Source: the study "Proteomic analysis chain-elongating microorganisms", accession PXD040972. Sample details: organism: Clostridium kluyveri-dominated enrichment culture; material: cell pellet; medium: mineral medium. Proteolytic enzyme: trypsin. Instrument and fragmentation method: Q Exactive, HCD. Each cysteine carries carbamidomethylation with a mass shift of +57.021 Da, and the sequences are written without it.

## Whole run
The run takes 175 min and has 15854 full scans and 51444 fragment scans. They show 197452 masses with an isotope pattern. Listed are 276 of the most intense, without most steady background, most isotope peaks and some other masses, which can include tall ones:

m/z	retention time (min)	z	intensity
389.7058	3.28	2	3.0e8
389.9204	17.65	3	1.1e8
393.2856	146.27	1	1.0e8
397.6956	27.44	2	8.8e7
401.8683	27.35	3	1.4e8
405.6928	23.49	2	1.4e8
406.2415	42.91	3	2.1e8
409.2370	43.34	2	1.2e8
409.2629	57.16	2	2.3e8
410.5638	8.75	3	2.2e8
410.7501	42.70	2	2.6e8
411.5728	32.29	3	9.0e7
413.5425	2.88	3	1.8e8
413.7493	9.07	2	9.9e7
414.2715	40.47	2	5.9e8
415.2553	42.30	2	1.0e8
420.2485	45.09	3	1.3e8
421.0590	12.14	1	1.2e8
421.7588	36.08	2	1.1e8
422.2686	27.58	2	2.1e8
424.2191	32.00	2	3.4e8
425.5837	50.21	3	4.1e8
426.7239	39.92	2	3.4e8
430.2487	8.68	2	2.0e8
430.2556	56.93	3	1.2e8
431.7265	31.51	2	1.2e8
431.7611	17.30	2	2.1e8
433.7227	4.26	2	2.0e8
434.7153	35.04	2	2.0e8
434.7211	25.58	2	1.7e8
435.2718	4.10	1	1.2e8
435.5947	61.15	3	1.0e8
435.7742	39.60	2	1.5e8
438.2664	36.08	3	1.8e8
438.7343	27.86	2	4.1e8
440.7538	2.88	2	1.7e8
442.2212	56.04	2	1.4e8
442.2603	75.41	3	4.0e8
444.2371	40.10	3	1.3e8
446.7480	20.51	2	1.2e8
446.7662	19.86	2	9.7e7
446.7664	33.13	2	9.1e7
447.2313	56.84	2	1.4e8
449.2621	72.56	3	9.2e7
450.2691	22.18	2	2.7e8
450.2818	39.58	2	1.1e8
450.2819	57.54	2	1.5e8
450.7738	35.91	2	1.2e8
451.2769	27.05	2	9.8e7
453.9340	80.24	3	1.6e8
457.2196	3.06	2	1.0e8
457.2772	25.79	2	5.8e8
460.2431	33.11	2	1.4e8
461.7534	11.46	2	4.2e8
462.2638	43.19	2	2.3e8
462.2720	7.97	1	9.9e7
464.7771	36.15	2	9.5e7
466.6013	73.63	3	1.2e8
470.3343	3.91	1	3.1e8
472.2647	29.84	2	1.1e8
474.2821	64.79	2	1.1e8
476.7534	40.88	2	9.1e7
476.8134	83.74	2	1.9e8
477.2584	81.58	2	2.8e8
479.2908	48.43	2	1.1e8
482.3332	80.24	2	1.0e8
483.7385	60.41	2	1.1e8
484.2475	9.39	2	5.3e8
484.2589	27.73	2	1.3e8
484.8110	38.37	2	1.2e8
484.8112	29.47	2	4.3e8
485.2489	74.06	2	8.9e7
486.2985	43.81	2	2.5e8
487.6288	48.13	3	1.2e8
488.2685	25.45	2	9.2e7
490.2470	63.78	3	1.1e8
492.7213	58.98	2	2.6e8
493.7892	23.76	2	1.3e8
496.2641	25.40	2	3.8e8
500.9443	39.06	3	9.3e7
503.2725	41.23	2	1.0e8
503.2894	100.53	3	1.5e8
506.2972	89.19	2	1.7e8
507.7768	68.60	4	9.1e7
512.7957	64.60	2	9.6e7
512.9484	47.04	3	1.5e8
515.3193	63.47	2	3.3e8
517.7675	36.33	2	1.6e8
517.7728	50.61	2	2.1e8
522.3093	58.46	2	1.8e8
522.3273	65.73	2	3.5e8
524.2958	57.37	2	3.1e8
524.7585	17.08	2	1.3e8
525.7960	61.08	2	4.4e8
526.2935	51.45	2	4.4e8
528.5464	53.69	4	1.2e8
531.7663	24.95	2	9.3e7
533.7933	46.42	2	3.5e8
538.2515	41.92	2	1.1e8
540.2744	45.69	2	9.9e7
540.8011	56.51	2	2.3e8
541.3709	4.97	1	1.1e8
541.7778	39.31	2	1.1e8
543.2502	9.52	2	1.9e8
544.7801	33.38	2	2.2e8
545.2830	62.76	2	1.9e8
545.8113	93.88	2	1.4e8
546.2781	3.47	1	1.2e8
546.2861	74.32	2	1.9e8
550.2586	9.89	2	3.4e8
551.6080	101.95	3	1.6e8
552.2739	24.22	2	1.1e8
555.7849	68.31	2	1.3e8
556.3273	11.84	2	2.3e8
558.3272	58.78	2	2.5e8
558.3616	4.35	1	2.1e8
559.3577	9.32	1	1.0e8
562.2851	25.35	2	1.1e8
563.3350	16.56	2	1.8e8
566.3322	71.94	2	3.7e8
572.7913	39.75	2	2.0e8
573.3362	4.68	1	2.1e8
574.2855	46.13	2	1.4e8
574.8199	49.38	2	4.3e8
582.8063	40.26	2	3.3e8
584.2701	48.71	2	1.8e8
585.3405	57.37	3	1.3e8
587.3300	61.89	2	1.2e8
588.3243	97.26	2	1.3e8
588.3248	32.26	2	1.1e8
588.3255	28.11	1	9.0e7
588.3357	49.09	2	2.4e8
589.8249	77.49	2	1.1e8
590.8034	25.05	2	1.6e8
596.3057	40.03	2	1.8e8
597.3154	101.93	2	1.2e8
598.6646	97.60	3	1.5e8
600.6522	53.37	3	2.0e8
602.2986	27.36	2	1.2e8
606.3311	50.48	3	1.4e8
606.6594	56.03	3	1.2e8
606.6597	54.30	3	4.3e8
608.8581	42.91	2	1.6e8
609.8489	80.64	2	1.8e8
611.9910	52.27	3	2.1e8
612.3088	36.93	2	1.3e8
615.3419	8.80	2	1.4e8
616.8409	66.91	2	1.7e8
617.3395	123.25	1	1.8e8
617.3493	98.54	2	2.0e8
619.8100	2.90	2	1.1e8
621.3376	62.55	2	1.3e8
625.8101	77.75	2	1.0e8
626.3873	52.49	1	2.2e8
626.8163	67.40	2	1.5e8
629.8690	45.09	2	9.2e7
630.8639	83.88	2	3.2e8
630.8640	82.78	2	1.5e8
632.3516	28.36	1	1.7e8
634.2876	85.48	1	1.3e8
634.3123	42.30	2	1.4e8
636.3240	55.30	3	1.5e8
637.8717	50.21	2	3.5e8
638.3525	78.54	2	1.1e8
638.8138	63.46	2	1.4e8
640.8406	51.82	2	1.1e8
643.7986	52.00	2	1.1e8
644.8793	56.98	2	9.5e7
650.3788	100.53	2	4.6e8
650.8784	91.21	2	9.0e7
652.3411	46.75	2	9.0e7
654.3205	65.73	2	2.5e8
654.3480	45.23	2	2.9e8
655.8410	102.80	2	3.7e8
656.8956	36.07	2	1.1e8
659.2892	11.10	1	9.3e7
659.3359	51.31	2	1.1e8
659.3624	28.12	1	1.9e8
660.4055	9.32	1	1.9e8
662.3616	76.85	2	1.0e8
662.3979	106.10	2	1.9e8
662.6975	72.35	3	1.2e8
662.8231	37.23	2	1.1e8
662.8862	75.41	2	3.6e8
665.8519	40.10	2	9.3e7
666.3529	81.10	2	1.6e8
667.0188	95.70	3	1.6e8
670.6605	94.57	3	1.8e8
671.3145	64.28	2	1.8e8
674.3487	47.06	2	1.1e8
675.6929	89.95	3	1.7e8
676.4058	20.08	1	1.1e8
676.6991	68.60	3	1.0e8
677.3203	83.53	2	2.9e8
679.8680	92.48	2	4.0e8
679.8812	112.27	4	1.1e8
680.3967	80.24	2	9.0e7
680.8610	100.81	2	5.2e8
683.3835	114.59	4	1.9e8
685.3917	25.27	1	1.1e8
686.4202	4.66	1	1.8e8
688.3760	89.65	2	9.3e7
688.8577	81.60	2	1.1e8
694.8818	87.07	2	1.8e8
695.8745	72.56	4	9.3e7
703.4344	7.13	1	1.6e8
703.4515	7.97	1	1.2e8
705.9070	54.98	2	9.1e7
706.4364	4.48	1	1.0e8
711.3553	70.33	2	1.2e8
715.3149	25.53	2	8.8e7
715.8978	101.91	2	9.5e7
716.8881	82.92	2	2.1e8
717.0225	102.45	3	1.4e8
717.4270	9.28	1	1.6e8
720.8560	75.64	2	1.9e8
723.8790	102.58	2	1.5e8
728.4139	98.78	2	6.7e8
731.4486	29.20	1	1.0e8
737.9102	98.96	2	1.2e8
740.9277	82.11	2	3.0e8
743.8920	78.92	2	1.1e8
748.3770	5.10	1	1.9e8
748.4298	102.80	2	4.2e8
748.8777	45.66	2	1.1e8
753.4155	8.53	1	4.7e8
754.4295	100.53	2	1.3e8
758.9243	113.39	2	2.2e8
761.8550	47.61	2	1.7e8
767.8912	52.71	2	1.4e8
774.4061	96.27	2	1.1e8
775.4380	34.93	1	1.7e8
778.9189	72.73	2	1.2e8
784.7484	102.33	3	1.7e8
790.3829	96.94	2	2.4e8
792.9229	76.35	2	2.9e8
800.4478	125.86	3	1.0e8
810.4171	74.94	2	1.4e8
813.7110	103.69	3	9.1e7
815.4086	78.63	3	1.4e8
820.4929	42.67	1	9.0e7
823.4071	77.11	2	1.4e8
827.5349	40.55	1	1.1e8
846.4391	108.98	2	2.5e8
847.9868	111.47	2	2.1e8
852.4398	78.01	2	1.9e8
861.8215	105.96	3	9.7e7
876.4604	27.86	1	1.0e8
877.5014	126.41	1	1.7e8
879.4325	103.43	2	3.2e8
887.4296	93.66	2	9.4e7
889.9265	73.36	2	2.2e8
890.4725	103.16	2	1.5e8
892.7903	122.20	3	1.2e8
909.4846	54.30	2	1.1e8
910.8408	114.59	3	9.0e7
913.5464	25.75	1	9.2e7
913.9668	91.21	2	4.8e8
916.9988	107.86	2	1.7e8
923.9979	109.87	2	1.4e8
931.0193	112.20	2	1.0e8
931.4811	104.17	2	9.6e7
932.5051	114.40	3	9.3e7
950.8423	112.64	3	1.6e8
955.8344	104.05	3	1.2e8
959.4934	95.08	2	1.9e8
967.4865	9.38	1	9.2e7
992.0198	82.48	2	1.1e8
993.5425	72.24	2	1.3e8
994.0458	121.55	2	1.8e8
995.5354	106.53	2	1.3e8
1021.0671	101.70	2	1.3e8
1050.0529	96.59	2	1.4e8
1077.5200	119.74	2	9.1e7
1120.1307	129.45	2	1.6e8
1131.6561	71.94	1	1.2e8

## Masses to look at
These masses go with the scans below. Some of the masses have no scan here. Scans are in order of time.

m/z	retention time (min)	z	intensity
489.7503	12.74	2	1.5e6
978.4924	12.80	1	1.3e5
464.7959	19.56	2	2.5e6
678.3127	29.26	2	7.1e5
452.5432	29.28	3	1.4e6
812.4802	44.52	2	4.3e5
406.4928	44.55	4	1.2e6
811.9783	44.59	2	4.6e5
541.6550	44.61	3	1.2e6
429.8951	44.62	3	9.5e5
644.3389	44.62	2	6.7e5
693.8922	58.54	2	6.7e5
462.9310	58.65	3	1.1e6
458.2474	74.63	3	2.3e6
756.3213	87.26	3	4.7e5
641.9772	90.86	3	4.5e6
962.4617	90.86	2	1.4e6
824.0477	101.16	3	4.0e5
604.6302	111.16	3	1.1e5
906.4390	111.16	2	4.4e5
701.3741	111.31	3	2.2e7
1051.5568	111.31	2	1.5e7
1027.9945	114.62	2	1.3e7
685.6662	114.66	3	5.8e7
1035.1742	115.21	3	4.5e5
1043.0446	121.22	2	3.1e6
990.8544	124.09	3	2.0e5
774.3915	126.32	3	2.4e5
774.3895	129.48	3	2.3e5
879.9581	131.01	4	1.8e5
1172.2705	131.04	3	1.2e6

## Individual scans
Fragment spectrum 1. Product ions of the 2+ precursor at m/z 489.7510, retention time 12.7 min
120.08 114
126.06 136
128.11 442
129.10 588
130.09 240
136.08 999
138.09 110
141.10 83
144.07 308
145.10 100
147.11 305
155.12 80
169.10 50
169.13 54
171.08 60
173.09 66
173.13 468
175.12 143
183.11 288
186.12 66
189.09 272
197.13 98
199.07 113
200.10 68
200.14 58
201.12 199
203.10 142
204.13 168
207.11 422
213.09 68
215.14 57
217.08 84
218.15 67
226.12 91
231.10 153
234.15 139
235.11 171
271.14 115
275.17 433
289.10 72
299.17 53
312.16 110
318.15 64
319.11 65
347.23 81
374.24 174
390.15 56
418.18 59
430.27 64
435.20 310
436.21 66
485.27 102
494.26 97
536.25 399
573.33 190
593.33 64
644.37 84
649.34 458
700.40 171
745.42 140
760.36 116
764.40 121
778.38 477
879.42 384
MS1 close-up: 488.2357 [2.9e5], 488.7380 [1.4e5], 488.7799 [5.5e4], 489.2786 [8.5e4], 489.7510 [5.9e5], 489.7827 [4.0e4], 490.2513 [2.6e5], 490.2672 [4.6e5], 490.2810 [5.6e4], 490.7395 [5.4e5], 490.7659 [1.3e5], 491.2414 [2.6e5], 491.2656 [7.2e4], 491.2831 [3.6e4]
Peaks accounted for: 147.11 y1 +K | 218.15 y2 +A | 275.17 y3 +G | 435.20 y4 +C | 536.25 y5 +T | 649.34 y6 +L | 778.38 y7 +E | 879.42 y8 +T | 201.12 b2 +VT | 129.10 y1-H2O | 130.09 y1-NH3 | 200.14 y2-H2O | 418.18 y4-NH3 | 760.36 y7-H2O | 183.11 b2-H2O | 312.16 b3-H2O | 173.13 a2 | 289.10 internal-CGA | 319.11 internal-TCG | 390.15 internal-TCGA
Best hit: VTELTCGAK (99%)

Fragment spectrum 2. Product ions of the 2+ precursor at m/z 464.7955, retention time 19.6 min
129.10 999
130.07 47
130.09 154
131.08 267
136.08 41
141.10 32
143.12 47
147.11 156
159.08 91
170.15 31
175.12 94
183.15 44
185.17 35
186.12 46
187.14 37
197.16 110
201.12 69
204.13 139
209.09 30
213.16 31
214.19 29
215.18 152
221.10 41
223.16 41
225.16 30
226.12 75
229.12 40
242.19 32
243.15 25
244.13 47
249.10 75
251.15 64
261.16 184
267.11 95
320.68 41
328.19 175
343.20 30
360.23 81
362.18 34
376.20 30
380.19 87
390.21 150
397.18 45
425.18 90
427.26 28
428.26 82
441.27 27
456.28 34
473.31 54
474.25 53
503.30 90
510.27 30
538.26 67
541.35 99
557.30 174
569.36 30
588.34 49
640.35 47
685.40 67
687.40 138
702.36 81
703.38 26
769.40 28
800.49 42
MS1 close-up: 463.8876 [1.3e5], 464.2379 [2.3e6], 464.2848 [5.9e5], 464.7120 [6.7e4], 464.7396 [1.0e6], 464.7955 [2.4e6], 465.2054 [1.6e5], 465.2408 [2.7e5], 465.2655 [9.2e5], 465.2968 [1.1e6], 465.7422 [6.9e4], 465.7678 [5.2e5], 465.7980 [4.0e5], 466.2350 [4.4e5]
Peaks accounted for: 147.11 y1 +K | 261.16 y2 +N | 360.23 y3 +V | 473.31 y4 +I | 588.34 y5 +D | 687.40 y6 +V | 800.49 y7 +I | 242.19 b2 +KI | 456.28 b4 +VD | 569.36 b5 +I | 129.10 y1-H2O | 130.09 y1-NH3 | 243.15 y2-H2O | 244.13 y2-NH3 | 343.20 y3-NH3 | 225.16 b2-NH3 | 214.19 a2 | 328.19 internal-IVD | 427.26 internal-VDIV | 441.27 internal-IVDI
Best hit: KIVDIVNK (99%)

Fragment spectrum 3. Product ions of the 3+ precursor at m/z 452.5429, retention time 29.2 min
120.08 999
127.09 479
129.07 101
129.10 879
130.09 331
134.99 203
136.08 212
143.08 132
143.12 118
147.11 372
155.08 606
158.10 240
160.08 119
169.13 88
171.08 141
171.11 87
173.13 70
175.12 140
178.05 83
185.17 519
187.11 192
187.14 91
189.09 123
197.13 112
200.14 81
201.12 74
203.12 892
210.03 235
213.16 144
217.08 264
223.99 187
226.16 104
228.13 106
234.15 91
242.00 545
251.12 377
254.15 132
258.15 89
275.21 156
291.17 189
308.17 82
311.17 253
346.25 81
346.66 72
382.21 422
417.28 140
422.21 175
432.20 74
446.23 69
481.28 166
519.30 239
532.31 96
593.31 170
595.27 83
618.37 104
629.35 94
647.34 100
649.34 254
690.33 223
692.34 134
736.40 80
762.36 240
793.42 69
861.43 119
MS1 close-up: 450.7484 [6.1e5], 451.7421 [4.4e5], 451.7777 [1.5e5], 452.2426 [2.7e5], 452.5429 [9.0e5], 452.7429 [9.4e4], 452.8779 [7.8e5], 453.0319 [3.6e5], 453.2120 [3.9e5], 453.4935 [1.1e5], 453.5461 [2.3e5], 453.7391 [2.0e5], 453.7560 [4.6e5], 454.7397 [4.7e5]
Peaks accounted for: 147.11 y1 +K | 275.21 y2 +K | 346.25 y3 +A | 417.28 y4 +A | 532.31 y5 +D | 647.34 y6 +D | 762.36 y7 +D | 861.43 y8 +V | 129.10 y1-H2O | 130.09 y1-NH3 | 258.15 y5-NH3^2 | 251.12 a2 | 120.08 Imm-F
Best hit: FMTDVDDDAAKK (99%)

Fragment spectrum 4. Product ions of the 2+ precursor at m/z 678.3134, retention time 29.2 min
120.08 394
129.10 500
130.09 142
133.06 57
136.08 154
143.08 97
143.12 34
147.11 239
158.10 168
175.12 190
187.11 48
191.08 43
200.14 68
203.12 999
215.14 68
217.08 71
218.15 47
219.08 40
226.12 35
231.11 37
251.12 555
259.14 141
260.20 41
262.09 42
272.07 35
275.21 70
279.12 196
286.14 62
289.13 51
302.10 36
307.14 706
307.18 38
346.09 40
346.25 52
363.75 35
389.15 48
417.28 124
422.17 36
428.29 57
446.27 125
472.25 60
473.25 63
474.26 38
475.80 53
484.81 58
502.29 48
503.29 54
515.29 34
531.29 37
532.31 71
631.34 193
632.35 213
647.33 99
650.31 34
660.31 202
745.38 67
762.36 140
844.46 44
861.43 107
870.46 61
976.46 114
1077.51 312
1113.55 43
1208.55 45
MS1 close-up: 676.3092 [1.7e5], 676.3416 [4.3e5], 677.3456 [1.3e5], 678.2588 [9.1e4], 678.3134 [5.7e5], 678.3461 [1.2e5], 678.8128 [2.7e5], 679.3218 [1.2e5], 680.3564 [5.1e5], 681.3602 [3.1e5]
Same neutral mass as scan 3, in a different charge state and at about the same time. The peaks in common include that scan's y1, y2, y3, y4, y5, y6, y7 and y8.
Peaks accounted for: 147.11 y1 +K | 275.21 y2 +K | 346.25 y3 +A | 417.28 y4 +A | 532.31 y5 +D | 647.33 y6 +D | 762.36 y7 +D | 861.43 y8 +V | 976.46 y9 +D | 1077.51 y10 +T | 1208.55 y11 +M | 279.12 b2 +FM | 129.10 y1-H2O | 130.09 y1-NH3 | 251.12 a2 | 302.10 internal-DDA | 346.09 internal-DDD | 120.08 Imm-F
Best hit: FMTDVDDDAAKK (99%)

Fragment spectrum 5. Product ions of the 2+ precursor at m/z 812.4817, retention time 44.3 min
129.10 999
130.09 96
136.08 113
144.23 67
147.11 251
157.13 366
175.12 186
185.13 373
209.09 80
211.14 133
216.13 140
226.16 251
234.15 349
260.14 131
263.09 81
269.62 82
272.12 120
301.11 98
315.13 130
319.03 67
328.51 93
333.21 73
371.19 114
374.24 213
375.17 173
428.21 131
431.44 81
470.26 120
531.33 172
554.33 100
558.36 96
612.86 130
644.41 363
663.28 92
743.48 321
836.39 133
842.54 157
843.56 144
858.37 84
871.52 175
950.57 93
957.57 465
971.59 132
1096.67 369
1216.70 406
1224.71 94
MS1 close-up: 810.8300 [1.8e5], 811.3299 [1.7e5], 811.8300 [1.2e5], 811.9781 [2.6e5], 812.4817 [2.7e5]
Peaks accounted for: 147.11 y1 +K | 234.15 y2 +S | 333.21 y3 +V | 871.52 y8 | 1096.67 y10 +PK | 612.86 y12^2 +GA | 185.13 b2 +AL | 129.10 y1-H2O | 130.09 y1-NH3 | 216.13 y2-H2O | 157.13 a2 | 272.12 internal-VDG
Best hit: ALVDGAPKPLKEAVSK selected as M+1 (90%)

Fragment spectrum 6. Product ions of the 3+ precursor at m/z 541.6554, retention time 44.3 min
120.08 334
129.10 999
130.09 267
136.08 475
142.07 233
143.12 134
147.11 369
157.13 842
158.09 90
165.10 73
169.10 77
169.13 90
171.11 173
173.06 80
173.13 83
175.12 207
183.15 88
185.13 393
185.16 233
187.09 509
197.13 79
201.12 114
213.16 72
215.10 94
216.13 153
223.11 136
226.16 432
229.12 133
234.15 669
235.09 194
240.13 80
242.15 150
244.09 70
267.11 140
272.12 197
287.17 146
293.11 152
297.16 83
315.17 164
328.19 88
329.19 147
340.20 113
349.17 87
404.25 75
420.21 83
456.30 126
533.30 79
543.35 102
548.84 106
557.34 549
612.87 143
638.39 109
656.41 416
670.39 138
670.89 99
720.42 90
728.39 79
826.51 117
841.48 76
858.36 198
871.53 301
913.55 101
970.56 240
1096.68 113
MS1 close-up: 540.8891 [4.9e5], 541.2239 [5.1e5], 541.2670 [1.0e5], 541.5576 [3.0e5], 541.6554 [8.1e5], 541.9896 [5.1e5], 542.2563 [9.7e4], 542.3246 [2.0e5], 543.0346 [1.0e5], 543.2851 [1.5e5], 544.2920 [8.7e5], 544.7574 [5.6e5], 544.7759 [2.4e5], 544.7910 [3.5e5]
Peaks accounted for: 147.11 y1 +K | 234.15 y2 +S | 404.25 y4 +AV | 533.30 y5 +E | 871.53 y8 +PLK | 1096.68 y10 +PK | 548.84 y10^2 | 612.87 y12^2 +GA | 185.13 b2 +AL | 129.10 y1-H2O | 130.09 y1-NH3 | 216.13 y2-H2O | 157.13 a2 | 244.09 internal-DGA | 272.12 internal-VDG | 328.19 internal-LVD | 638.39 internal-PLKEAV
Best hit: ALVDGAPKPLKEAVSK (99%)

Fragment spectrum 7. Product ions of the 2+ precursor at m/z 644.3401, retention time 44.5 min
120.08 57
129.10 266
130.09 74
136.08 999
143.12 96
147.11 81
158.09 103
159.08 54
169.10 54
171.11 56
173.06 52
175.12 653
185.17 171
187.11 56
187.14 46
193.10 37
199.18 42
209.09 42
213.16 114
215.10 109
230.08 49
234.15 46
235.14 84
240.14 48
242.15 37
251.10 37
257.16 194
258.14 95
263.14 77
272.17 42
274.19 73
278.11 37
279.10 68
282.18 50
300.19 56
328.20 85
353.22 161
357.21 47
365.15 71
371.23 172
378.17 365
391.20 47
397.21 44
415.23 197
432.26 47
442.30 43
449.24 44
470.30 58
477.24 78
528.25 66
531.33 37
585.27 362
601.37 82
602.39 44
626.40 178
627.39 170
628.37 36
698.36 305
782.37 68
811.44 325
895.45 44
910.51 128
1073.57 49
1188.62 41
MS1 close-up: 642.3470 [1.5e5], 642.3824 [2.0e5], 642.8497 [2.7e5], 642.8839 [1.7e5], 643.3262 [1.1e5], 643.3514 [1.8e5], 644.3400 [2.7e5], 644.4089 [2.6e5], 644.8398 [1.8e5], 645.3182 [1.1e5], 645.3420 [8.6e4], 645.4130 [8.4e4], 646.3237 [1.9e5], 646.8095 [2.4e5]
Peaks accounted for: 175.12 y1 +R | 391.20 y3 +SE | 528.25 y4 +H | 585.27 y5 +G | 698.36 y6 +I | 811.44 y7 +I | 910.51 y8 +V | 1073.57 y9 +Y | 215.10 b2 +VD | 378.17 b3 +Y | 477.24 b4 +V | 158.09 y1-NH3 | 187.11 a2 | 449.24 a4 | 143.12 internal-IG-CO | 171.11 internal-IG | 185.17 internal-VI-CO | 213.16 internal-VI | 235.14 internal-YV-CO | 251.10 internal-DY-CO | 263.14 internal-YV | 279.10 internal-DY | 136.08 Imm-Y
Best hit: VDYVIIGHSER (99%)

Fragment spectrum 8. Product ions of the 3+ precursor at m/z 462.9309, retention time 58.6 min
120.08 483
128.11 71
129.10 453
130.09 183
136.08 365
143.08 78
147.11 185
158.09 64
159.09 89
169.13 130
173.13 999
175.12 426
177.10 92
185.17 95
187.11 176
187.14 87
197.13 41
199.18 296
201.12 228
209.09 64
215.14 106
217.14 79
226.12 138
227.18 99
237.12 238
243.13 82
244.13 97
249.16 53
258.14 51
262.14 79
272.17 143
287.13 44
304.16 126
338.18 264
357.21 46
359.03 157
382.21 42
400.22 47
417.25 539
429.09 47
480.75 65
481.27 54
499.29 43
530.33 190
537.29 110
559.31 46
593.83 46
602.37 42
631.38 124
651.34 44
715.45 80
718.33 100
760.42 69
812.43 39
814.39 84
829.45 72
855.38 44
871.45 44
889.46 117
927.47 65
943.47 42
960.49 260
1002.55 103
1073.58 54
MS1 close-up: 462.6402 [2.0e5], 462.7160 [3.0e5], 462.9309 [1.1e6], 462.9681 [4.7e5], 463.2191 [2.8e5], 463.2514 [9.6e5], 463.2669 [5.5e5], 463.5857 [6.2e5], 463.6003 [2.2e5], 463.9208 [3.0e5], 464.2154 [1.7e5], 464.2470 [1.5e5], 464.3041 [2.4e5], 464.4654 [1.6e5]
Peaks accounted for: 147.11 y1 +K | 262.14 y2 +D | 559.31 y5 +PSL | 829.45 y7 +NR | 960.49 y8 +M | 480.75 y8^2 | 1073.58 y9 +I | 537.29 y9^2 | 593.83 y10^2 +I | 201.12 b2 +SL | 129.10 y1-H2O | 130.09 y1-NH3 | 244.13 y2-H2O | 357.21 y3-H2O | 812.43 y7-NH3 | 943.47 y8-NH3 | 173.13 a2
Best hit: SLIIMNRPSLDK (99%)

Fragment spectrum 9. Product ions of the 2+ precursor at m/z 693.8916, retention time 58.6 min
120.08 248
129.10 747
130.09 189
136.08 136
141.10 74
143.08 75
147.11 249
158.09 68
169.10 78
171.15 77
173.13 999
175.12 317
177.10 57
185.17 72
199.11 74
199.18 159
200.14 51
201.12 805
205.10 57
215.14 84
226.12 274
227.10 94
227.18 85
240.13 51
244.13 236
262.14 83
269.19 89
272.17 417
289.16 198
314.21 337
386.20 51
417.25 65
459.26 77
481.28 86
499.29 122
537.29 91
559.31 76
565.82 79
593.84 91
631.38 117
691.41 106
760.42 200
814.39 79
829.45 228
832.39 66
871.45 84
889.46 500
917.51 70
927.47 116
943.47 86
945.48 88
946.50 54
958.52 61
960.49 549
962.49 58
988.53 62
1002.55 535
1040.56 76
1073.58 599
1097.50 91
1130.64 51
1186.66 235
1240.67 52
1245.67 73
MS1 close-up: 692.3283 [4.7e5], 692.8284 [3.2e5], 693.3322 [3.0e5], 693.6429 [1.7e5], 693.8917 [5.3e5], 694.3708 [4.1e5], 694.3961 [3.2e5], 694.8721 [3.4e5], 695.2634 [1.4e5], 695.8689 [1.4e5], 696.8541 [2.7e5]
Same neutral mass as scan 8, in a different charge state and at about the same time. Recurring here: scan 8's y1, y2, y5, y7, y8, y9, y9^2 and y10^2.
Peaks accounted for: 147.11 y1 +K | 262.14 y2 +D | 559.31 y5 +PSL | 829.45 y7 +NR | 960.49 y8 +M | 1073.58 y9 +I | 537.29 y9^2 | 1186.66 y10 +I | 593.84 y10^2 | 201.12 b2 +SL | 314.21 b3 +I | 1240.67 b11 | 129.10 y1-H2O | 130.09 y1-NH3 | 244.13 y2-H2O | 943.47 y8-NH3 | 173.13 a2 | 199.18 internal-LI-CO | 227.18 internal-LI
Best hit: SLIIMNRPSLDK (99%)
Likely interfering peptide: AADKLEETILER (2+), giving 143.08 b2 | 175.12 y1 | 386.20 b4 | 417.25 y3 | 499.29 b5 | 631.38 y5 | 760.42 y6 | 889.46 y7 | 1002.55 y8 | 1130.64 y9 | 1245.67 y10

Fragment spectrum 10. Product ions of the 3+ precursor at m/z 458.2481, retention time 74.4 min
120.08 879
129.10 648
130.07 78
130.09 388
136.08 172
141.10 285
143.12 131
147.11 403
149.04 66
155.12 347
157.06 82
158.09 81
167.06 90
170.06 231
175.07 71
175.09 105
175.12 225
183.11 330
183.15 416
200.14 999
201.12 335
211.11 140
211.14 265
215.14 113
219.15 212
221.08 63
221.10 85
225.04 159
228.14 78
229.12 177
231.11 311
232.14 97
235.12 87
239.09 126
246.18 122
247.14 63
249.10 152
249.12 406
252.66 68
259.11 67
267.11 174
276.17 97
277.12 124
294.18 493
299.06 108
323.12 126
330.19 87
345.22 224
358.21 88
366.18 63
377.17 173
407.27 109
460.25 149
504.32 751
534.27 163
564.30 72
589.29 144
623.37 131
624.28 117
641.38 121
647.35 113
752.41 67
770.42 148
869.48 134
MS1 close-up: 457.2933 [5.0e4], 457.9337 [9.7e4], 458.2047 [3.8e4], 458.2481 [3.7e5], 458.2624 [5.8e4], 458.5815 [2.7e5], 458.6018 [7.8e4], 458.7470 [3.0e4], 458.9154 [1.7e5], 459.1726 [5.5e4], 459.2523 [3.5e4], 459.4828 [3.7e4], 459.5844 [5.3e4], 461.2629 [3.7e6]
Peaks accounted for: 147.11 y1 +K | 294.18 y2 +F | 407.27 y3 +I | 504.32 y4 +P | 252.66 y4^2 | 641.38 y5 +H | 770.42 y6 +E | 869.48 y7 +V | 228.14 b2 +NI | 129.10 y1-H2O | 130.09 y1-NH3 | 276.17 y2-H2O | 752.41 y6-H2O | 564.30 y9-H2O^2 | 211.11 b2-NH3 | 200.14 a2 | 358.21 internal-PIF | 366.18 internal-VEH | 120.08 Imm-F
Best hit: NIEFVEHPIFK (99%)

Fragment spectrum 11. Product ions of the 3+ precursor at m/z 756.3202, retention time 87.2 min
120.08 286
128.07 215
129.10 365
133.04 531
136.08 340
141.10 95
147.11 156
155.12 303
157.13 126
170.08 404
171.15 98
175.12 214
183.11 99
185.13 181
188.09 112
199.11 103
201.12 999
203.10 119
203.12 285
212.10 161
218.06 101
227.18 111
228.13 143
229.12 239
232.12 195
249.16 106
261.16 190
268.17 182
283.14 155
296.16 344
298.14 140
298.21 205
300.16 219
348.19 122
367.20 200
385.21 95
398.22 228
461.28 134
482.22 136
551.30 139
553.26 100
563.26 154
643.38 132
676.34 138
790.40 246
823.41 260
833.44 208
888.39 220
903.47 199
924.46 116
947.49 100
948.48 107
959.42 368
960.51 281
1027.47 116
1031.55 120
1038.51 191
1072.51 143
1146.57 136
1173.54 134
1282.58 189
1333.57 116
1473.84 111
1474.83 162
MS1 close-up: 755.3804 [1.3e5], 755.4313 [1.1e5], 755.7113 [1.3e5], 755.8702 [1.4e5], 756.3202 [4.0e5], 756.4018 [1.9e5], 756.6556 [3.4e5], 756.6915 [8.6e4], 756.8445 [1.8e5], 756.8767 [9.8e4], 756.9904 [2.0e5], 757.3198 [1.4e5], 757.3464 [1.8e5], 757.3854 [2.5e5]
Peaks accounted for: 147.11 y1 +K | 261.16 y2 +N | 398.22 y3 +H | 888.39 y7 | 959.42 y8 +A | 1072.51 y9 +L | 1173.54 y10 +T | 1333.57 y11 +C | 229.12 b2 +DL | 129.10 y1-H2O | 201.12 a2 | 133.04 Imm-C(cam)
Best hit: DLCTGCLNCTLACMAQHNK (99%)

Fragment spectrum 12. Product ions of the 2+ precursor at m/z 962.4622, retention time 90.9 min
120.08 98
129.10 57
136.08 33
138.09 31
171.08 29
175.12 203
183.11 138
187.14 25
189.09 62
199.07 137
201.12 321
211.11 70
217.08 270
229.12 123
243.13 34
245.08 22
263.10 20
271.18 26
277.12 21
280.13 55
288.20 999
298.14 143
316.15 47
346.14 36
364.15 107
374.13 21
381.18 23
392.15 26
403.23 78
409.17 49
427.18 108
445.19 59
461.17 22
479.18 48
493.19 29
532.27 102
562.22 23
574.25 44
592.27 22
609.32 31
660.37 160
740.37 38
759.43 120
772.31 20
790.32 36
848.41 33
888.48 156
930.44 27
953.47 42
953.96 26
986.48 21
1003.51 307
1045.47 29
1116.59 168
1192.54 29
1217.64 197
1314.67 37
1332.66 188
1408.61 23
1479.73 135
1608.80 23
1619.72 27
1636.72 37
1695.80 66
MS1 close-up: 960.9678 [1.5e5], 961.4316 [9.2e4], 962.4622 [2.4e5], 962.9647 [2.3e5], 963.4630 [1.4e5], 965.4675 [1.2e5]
Peaks accounted for: 175.12 y1 +R | 288.20 y2 +I | 403.23 y3 +D | 532.27 y4 +E | 660.37 y5 +K | 759.43 y6 +V | 888.48 y7 +E | 1003.51 y8 +D | 1116.59 y9 +L | 1217.64 y10 +T | 609.32 y10^2 | 1332.66 y11 +D | 1479.73 y12 +F | 740.37 y12^2 | 1608.80 y13 +E | 1695.80 y14 +S | 848.41 y14^2 | 229.12 b2 +EV | 316.15 b3 +S | 445.19 b4 +E | 592.27 b5 +F | 1636.72 b14 | 271.18 y2-NH3 | 986.48 y8-NH3 | 1314.67 y11-H2O | 211.11 b2-H2O | 298.14 b3-H2O | 427.18 b4-H2O | 574.25 b5-H2O | 790.32 b7-H2O | 201.12 a2 | 953.47 parent-H2O^2 | 953.96 parent-NH3^2 | 189.09 internal-SE-CO | 199.07 internal-SE-H2O | 217.08 internal-SE | 245.08 internal-DE | 263.10 internal-FD | 277.12 internal-EF | 346.14 internal-SEF-H2O | 364.15 internal-SEF | 374.13 internal-EFD-H2O | 392.15 internal-EFD | 479.18 internal-SEFD | 493.19 internal-EFDT | 120.08 Imm-F
Best hit: EVSEFDTLDEVKEDIR (99%)

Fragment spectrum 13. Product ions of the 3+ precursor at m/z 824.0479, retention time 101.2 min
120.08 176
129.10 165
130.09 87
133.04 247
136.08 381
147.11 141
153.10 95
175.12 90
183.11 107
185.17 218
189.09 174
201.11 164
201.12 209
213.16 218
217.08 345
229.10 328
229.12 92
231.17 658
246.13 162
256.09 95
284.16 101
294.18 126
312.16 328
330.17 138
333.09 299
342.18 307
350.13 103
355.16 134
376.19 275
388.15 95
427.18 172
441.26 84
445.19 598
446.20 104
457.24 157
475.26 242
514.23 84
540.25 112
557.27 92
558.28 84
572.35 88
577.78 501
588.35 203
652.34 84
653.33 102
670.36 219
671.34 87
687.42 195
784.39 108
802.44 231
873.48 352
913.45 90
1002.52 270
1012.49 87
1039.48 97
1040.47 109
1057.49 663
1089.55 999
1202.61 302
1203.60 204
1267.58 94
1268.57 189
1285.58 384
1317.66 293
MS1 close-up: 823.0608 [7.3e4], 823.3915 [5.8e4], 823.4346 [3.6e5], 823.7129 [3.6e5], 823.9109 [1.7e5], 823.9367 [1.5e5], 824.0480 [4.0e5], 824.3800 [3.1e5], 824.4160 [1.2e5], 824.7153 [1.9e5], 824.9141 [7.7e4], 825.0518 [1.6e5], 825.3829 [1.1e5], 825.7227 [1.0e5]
Peaks accounted for: 147.11 y1 +K | 294.18 y2 +F | 457.24 y3 +Y | 913.45 y7 | 1012.49 y17^2 | 333.09 b3 +GDC | 129.10 y1-H2O | 130.09 y1-NH3 | 514.23 y8-NH3^2 | 120.08 Imm-F | 133.04 Imm-C(cam) | 136.08 Imm-Y
Best hit: GDCIVTTEVGQHQMWAAQYFK selected as M+1 (75%)

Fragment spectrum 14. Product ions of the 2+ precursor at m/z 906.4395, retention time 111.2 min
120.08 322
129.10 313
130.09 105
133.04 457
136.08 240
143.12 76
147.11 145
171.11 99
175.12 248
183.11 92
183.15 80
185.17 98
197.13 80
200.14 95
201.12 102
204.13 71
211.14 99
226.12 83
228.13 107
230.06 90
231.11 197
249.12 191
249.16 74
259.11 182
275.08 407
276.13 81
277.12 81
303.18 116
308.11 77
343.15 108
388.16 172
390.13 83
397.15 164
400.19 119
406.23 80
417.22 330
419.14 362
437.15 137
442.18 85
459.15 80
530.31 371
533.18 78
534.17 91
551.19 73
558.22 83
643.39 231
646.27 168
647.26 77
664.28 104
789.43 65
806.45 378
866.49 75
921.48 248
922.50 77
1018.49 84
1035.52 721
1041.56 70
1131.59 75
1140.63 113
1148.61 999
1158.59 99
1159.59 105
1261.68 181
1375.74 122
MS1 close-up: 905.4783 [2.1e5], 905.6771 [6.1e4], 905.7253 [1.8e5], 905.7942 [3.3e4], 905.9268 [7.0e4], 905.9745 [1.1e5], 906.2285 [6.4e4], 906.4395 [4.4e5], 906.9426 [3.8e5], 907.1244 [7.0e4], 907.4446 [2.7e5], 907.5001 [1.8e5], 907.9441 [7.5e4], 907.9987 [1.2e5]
Peaks accounted for: 175.12 y1 +R | 303.18 y2 +Q | 417.22 y3 +N | 530.31 y4 +L | 643.39 y5 +L | 806.45 y6 +Y | 921.48 y7 +D | 1035.52 y8 +N | 1148.61 y9 +L | 1261.68 y10 +I | 1375.74 y11 +N | 277.12 b2 +EF | 437.15 b3 +C | 664.28 b5 +NI | 400.19 y3-NH3 | 789.43 y6-NH3 | 1018.49 y8-NH3 | 1131.59 y9-NH3 | 259.11 b2-H2O | 419.14 b3-H2O | 533.18 b4-H2O | 534.17 b4-NH3 | 646.27 b5-H2O | 647.26 b5-NH3 | 249.12 a2 | 200.14 internal-NI-CO | 228.13 internal-NI | 275.08 internal-CN | 308.11 internal-FC | 388.16 internal-CNI | 120.08 Imm-F | 133.04 Imm-C(cam) | 136.08 Imm-Y
Best hit: EFCNILNDYLLNQR (99%)

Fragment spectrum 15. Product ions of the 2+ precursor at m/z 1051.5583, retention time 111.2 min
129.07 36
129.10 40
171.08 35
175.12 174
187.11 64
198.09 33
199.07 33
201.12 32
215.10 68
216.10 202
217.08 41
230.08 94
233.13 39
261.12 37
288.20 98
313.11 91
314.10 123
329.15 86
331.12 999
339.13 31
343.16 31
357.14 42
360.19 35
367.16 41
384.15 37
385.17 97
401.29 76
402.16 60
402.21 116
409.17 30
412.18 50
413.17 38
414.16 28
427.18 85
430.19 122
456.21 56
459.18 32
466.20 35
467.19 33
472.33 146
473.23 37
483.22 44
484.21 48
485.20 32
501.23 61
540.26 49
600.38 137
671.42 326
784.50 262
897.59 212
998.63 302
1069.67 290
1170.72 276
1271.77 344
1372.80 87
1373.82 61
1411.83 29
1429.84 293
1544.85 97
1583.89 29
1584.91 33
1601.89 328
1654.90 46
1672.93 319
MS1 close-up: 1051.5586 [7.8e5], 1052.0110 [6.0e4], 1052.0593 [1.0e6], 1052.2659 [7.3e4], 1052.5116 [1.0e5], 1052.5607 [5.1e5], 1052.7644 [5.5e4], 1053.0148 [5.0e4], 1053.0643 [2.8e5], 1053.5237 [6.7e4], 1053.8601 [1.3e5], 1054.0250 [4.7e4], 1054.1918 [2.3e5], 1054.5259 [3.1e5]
Peaks accounted for: 175.12 y1 +R | 288.20 y2 +I | 401.29 y3 +I | 472.33 y4 +A | 600.38 y5 +Q | 671.42 y6 +A | 784.50 y7 +L | 897.59 y8 +L | 998.63 y9 +T | 1069.67 y10 +A | 1170.72 y11 +T | 1271.77 y12 +T | 1372.80 y13 +T | 1429.84 y14 +G | 1544.85 y15 +D | 1601.89 y16 +G | 1672.93 y17 +A | 216.10 b2 +TN | 331.12 b3 +D | 430.19 b4 +V | 501.23 b5 +A | 1411.83 y14-H2O | 1583.89 y16-H2O | 1654.90 y17-H2O | 198.09 b2-H2O | 199.07 b2-NH3 | 313.11 b3-H2O | 314.10 b3-NH3 | 412.18 b4-H2O | 413.17 b4-NH3 | 483.22 b5-H2O | 484.21 b5-NH3 | 473.23 a5 | 129.07 internal-AG | 187.11 internal-DV-CO | 215.10 internal-DV | 230.08 internal-ND | 329.15 internal-NDV | 343.16 internal-DVAG
Best hit: TNDVAGDGTTTATLLAQAIIR (99%)

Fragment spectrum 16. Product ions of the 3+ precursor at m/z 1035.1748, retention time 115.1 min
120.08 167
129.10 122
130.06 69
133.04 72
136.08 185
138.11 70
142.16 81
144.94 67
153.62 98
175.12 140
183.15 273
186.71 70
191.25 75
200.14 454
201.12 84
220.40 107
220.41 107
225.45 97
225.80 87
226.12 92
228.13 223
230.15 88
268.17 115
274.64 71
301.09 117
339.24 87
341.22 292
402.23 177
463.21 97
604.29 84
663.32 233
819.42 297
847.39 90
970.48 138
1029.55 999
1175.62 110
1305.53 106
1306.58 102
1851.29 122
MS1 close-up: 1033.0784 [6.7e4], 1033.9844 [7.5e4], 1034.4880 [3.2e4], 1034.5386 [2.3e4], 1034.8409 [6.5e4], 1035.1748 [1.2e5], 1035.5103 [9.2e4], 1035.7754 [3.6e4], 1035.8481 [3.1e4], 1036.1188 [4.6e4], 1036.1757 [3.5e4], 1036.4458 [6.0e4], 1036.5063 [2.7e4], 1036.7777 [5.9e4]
Peaks accounted for: 175.12 y1 +R | 463.21 y3 +QC | 663.32 y5 +SI | 819.42 y7 +GV | 1029.55 y9 +PI | 228.13 b2 +NI | 341.22 b3 +I | 200.14 a2 | 201.12 internal-SL | 268.17 internal-PIG | 120.08 Imm-F | 133.04 Imm-C(cam) | 136.08 Imm-Y
Best hit: NIIYPAHGSLFDIDEDCLPIGVSIQCR selected as M+1 (90%)

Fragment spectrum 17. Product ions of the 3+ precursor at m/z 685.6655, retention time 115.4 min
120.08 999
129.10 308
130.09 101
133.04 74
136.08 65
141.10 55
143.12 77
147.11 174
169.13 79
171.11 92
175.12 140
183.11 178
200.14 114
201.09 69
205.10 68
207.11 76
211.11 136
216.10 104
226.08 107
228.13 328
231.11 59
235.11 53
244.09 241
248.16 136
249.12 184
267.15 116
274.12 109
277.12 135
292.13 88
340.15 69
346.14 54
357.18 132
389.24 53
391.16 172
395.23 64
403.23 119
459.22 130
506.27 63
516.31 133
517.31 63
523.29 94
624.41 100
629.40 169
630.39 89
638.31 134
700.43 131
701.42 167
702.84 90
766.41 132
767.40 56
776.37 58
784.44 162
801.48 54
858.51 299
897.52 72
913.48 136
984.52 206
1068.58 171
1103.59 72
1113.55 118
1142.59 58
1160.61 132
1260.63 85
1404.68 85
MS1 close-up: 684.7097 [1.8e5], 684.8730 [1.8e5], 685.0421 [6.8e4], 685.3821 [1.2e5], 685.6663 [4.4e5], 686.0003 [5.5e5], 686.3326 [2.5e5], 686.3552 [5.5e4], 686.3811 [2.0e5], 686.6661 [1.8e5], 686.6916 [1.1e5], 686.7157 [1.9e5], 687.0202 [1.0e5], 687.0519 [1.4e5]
Peaks accounted for: 147.11 y1 +K | 248.16 y2 +T | 395.23 y3 +F | 523.29 y4 +Q | 638.31 y5 +D | 766.41 y6 +K | 913.48 y7 +F | 984.52 y8 +A | 1113.55 y9 +E | 1260.63 y10 +F | 1404.68 y12 +GS | 702.84 y12^2 | 776.37 y13^2 +F | 228.13 b2 +IN | 357.18 b3 +E | 129.10 y1-H2O | 130.09 y1-NH3 | 506.27 y4-NH3 | 211.11 b2-NH3 | 340.15 b3-NH3 | 200.14 a2 | 201.09 internal-EA | 205.10 internal-FG | 207.11 internal-SF-CO | 216.10 internal-NE-CO | 226.08 internal-NE-H2O | 231.11 internal-FT-H2O | 235.11 internal-SF | 244.09 internal-NE | 249.12 internal-FT | 274.12 internal-FGS-H2O | 277.12 internal-EF | 292.13 internal-FGS | 391.16 internal-NEF | 120.08 Imm-F
Best hit: INEFFGSFEAFKDQFTK (99%)

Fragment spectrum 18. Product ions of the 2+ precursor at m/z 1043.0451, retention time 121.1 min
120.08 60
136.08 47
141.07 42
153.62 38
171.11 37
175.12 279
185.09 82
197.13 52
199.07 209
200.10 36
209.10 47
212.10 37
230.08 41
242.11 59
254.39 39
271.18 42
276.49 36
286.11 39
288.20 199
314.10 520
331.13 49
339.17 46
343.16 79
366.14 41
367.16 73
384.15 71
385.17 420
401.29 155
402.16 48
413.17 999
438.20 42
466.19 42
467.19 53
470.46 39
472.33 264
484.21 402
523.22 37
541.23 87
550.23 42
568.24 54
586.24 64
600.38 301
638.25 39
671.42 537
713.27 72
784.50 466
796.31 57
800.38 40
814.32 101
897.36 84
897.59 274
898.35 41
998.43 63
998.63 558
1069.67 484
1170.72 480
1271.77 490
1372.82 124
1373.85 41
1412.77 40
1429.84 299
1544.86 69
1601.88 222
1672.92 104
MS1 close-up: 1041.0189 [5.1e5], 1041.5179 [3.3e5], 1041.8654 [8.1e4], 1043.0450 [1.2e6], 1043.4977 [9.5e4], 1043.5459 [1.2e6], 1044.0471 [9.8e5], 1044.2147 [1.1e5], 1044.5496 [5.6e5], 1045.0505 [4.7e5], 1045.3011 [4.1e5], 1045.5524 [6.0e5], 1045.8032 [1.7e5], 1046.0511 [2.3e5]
Against scan 15, the neutral mass is about 17.03 Da lighter. Shared peaks include that scan's y10, y11, y12, y13, y14, y15, y16 and y17. Moved by the same mass: that scan's b2 to 199.07, b3 to 314.10, b4 to 413.17, b5 to 484.21.
Peaks accounted for: 175.12 y1 +R | 288.20 y2 +I | 401.29 y3 +I | 472.33 y4 +A | 600.38 y5 +Q | 671.42 y6 +A | 784.50 y7 +L | 897.59 y8 +L | 998.63 y9 +T | 1069.67 y10 +A | 1170.72 y11 +T | 1271.77 y12 +T | 1372.82 y13 +T | 1429.84 y14 +G | 1544.86 y15 +D | 1601.88 y16 +G | 1672.92 y17 +A | 199.07 b2 +TN[Ammonia-loss] | 314.10 b3 +D | 413.17 b4 +V | 484.21 b5 +A | 541.23 b6 +G | 713.27 b8 +DG | 814.32 b9 +T | 271.18 y2-NH3 | 466.19 b5-H2O | 523.22 b6-H2O | 638.25 b7-H2O | 796.31 b9-H2O | 897.36 b10-H2O | 898.35 b10-NH3 | 286.11 a3 | 385.17 a4 | 171.11 internal-VA | 200.10 internal-AQ | 230.08 internal-GDG | 331.13 internal-GDGT | 343.16 internal-DVAG
Best hit: TN[Ammonia-loss]DVAGDGTTTATLLAQAIIR (75%)

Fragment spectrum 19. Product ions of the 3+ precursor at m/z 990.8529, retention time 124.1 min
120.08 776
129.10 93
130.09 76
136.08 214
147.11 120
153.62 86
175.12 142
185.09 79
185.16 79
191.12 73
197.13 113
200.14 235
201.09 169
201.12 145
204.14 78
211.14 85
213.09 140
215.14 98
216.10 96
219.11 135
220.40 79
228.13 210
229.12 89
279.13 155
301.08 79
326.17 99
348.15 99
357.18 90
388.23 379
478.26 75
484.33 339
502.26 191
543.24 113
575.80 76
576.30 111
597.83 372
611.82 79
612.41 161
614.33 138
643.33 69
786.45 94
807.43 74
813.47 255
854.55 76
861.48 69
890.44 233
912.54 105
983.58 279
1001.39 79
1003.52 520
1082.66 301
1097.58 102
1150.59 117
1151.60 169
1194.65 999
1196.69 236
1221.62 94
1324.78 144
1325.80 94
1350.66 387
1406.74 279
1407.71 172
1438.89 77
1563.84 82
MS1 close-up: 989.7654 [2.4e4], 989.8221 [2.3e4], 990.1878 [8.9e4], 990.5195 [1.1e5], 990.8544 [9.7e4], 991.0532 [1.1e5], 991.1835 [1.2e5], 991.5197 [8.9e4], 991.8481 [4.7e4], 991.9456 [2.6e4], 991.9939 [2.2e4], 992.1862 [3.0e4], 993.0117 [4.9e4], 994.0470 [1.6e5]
Peaks accounted for: 175.12 y1 +R | 388.23 y4 +GVG | 786.45 y8 | 1097.58 y11 +PVD | 1194.65 y12 +P | 597.83 y12^2 | 1406.74 y14 +PD | 890.44 b7 | 1003.52 b8 +I | 502.26 b8^2 | 1150.59 b9 +F | 575.80 b9^2 | 1221.62 b10 +A | 1350.66 b11 +E | 279.13 y6-NH3^2 | 185.09 internal-PD-CO | 191.12 internal-FA-CO | 197.13 internal-VP | 200.14 internal-IN-CO | 201.09 internal-AE | 201.12 internal-DI-CO | 213.09 internal-PD | 219.11 internal-FA | 228.13 internal-IN | 229.12 internal-DI | 348.15 internal-FAE | 120.08 Imm-F | 136.08 Imm-Y | 576.30 b9^2 iso1 | 1151.60 b9 iso1
Best hit: RINVDYEIFAEIVPDPPVDIVAN[Deamidated]GVGR selected as M+2 (75%)

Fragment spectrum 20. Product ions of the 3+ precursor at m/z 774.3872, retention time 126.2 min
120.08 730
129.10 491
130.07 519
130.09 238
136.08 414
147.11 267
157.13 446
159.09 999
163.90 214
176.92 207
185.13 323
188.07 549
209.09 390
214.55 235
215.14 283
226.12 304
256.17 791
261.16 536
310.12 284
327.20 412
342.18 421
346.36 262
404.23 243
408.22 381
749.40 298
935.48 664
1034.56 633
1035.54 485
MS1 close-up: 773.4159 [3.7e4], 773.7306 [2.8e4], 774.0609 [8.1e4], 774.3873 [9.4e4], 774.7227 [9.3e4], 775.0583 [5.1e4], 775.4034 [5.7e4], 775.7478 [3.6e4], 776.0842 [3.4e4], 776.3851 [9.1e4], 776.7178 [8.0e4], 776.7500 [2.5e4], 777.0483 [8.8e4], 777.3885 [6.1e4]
Peaks accounted for: 147.11 y1 +K | 261.16 y2 +N | 408.22 y3 +F | 749.40 y6 +NNI | 935.48 y7 +W | 256.17 b3 +AAI | 327.20 b4 +A | 129.10 y1-H2O | 130.09 y1-NH3 | 157.13 internal-AI-CO | 185.13 internal-AI | 342.18 internal-NNI | 120.08 Imm-F | 159.09 Imm-W
Best hit: AAIAVEGSGWCALVWNNIFNK selected as M+1 (90%)

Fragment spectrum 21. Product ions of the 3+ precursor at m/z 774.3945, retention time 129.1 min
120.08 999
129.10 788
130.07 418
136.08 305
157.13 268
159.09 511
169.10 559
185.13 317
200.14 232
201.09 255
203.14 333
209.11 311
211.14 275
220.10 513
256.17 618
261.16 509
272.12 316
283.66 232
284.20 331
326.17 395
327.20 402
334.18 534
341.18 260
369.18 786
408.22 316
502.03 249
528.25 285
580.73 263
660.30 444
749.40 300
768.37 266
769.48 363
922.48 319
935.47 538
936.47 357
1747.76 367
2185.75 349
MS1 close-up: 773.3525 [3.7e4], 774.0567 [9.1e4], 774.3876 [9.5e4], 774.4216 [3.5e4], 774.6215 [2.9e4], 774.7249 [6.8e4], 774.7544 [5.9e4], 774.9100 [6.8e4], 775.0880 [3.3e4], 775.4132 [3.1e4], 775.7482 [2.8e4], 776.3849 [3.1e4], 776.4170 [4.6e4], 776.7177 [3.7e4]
Peaks accounted for: 261.16 y2 +NK | 408.22 y3 +F | 749.40 y6 +NNI | 935.47 y7 +W | 256.17 b3 +AAI | 327.20 b4 +A | 129.10 y1-H2O | 284.20 internal-IAV | 120.08 Imm-F | 159.09 Imm-W
Best hit: AAIAVEGSGWCALVWNNIFNK selected as M+1 (90%)

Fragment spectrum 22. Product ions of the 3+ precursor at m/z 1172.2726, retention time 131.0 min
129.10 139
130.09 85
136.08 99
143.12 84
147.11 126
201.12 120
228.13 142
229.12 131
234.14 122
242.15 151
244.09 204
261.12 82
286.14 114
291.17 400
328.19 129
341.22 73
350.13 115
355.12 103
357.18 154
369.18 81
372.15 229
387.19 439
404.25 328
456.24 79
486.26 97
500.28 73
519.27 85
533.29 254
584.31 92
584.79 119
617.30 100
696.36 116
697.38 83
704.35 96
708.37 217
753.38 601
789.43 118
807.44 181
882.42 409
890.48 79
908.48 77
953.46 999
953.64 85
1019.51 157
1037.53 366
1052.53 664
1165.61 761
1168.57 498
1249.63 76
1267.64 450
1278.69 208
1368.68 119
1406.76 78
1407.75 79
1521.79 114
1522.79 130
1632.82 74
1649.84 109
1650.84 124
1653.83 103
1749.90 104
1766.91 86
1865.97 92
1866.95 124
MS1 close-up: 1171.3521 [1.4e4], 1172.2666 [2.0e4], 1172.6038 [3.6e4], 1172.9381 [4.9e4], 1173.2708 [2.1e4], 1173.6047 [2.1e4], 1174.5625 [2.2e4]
Peaks accounted for: 147.11 y1 +K | 234.14 y2 +S | 291.17 y3 +G | 404.25 y4 +L | 533.29 y5 +E | 696.36 y6 +Y | 753.38 y7 +G | 882.42 y8 +E | 953.46 y9 +A | 1052.53 y10 +V | 1165.61 y11 +L | 1278.69 y12 +I | 1406.76 y13 +Q | 1521.79 y14 +D | 1649.84 y15 +Q | 242.15 b2 +IQ | 341.22 b3 +V | 708.37 b6 +EHT | 807.44 b7 +V | 908.48 b8 +T | 1037.53 b9 +E | 519.27 b9^2 | 1168.57 b10 +M | 584.79 b10^2 | 1267.64 b11 +V | 1368.68 b12 +T | 1653.83 b15 +GID | 1766.91 b16 +L | 1865.97 b17 +V | 129.10 y1-H2O | 130.09 y1-NH3 | 1632.82 y15-NH3 | 789.43 b7-H2O | 890.48 b8-H2O | 1019.51 b9-H2O | 1249.63 b11-H2O | 704.35 b13-H2O^2 | 201.12 internal-TV | 228.13 internal-QV | 229.12 internal-VE | 244.09 internal-QD | 286.14 internal-GID | 328.19 internal-DLV | 350.13 internal-EGY | 357.18 internal-QVE | 372.15 internal-QDQ | 387.19 internal-TGID | 456.24 internal-DLVQ | 136.08 Imm-Y | 1407.75 y13 iso1 | 1522.79 y14 iso1 | 1650.84 y15 iso1
Best hit: IQVEHTVTEMVTGIDLVQDQILVAEGYELGSK (99%)

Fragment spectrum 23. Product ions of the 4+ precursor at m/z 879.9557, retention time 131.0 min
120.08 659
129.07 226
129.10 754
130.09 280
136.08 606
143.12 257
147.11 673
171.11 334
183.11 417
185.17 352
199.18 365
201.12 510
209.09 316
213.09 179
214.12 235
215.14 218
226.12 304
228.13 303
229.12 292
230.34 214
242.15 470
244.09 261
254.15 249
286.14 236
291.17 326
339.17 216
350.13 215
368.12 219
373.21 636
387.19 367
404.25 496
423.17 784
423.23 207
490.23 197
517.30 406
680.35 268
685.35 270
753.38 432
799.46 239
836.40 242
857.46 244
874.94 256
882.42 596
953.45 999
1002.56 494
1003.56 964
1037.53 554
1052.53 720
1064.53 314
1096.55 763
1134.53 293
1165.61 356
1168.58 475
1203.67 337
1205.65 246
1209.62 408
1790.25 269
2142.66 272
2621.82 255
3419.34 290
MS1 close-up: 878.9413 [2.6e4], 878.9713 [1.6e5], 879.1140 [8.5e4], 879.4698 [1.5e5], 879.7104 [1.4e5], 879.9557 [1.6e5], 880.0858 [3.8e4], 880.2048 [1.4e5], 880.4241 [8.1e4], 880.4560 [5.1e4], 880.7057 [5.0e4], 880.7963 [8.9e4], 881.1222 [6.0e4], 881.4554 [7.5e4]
Peaks accounted for: 147.11 y1 +K | 291.17 y3 +GS | 404.25 y4 +L | 753.38 y7 +GYE | 882.42 y8 +E | 953.45 y9 +A | 1052.53 y10 +V | 1165.61 y11 +L | 242.15 b2 +IQ | 1037.53 b9 | 1168.58 b10 +M | 129.10 y1-H2O | 130.09 y1-NH3 | 286.14 internal-GID | 350.13 internal-EGY | 387.19 internal-TGID | 136.08 Imm-Y
Best hit: IQVEHTVTEMVTGIDLVQDQILVAEGYELGSK selected as M+2 (85%)

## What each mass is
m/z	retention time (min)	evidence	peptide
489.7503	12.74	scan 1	VTELTCGAK
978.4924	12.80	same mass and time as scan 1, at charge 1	VTELTCGAK
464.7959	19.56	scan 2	KIVDIVNK
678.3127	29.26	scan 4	FMTDVDDDAAKK
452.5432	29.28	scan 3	FMTDVDDDAAKK
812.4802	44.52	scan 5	ALVDGAPKPLKEAVSK selected as M+1
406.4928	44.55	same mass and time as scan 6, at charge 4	ALVDGAPKPLKEAVSK
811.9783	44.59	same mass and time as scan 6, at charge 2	ALVDGAPKPLKEAVSK
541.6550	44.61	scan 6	ALVDGAPKPLKEAVSK
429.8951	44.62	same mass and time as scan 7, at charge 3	VDYVIIGHSER
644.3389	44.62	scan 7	VDYVIIGHSER
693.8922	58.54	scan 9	SLIIMNRPSLDK
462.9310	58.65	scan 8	SLIIMNRPSLDK
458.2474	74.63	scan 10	NIEFVEHPIFK
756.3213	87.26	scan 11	DLCTGCLNCTLACMAQHNK
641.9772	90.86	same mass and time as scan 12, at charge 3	EVSEFDTLDEVKEDIR
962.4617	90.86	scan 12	EVSEFDTLDEVKEDIR
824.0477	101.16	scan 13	GDCIVTTEVGQHQMWAAQYFK selected as M+1 (uncertain)
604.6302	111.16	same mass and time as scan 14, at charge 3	EFCNILNDYLLNQR
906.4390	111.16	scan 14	EFCNILNDYLLNQR
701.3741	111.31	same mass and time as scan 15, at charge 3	TNDVAGDGTTTATLLAQAIIR
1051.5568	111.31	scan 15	TNDVAGDGTTTATLLAQAIIR
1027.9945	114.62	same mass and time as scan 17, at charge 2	INEFFGSFEAFKDQFTK
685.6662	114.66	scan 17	INEFFGSFEAFKDQFTK
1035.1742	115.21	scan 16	NIIYPAHGSLFDIDEDCLPIGVSIQCR selected as M+1
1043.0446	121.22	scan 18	TN[Ammonia-loss]DVAGDGTTTATLLAQAIIR (uncertain)
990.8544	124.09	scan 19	RINVDYEIFAEIVPDPPVDIVAN[Deamidated]GVGR selected as M+2 (uncertain)
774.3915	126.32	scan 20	AAIAVEGSGWCALVWNNIFNK selected as M+1
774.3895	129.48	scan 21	AAIAVEGSGWCALVWNNIFNK selected as M+1
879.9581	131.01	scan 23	IQVEHTVTEMVTGIDLVQDQILVAEGYELGSK selected as M+2
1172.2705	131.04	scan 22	IQVEHTVTEMVTGIDLVQDQILVAEGYELGSK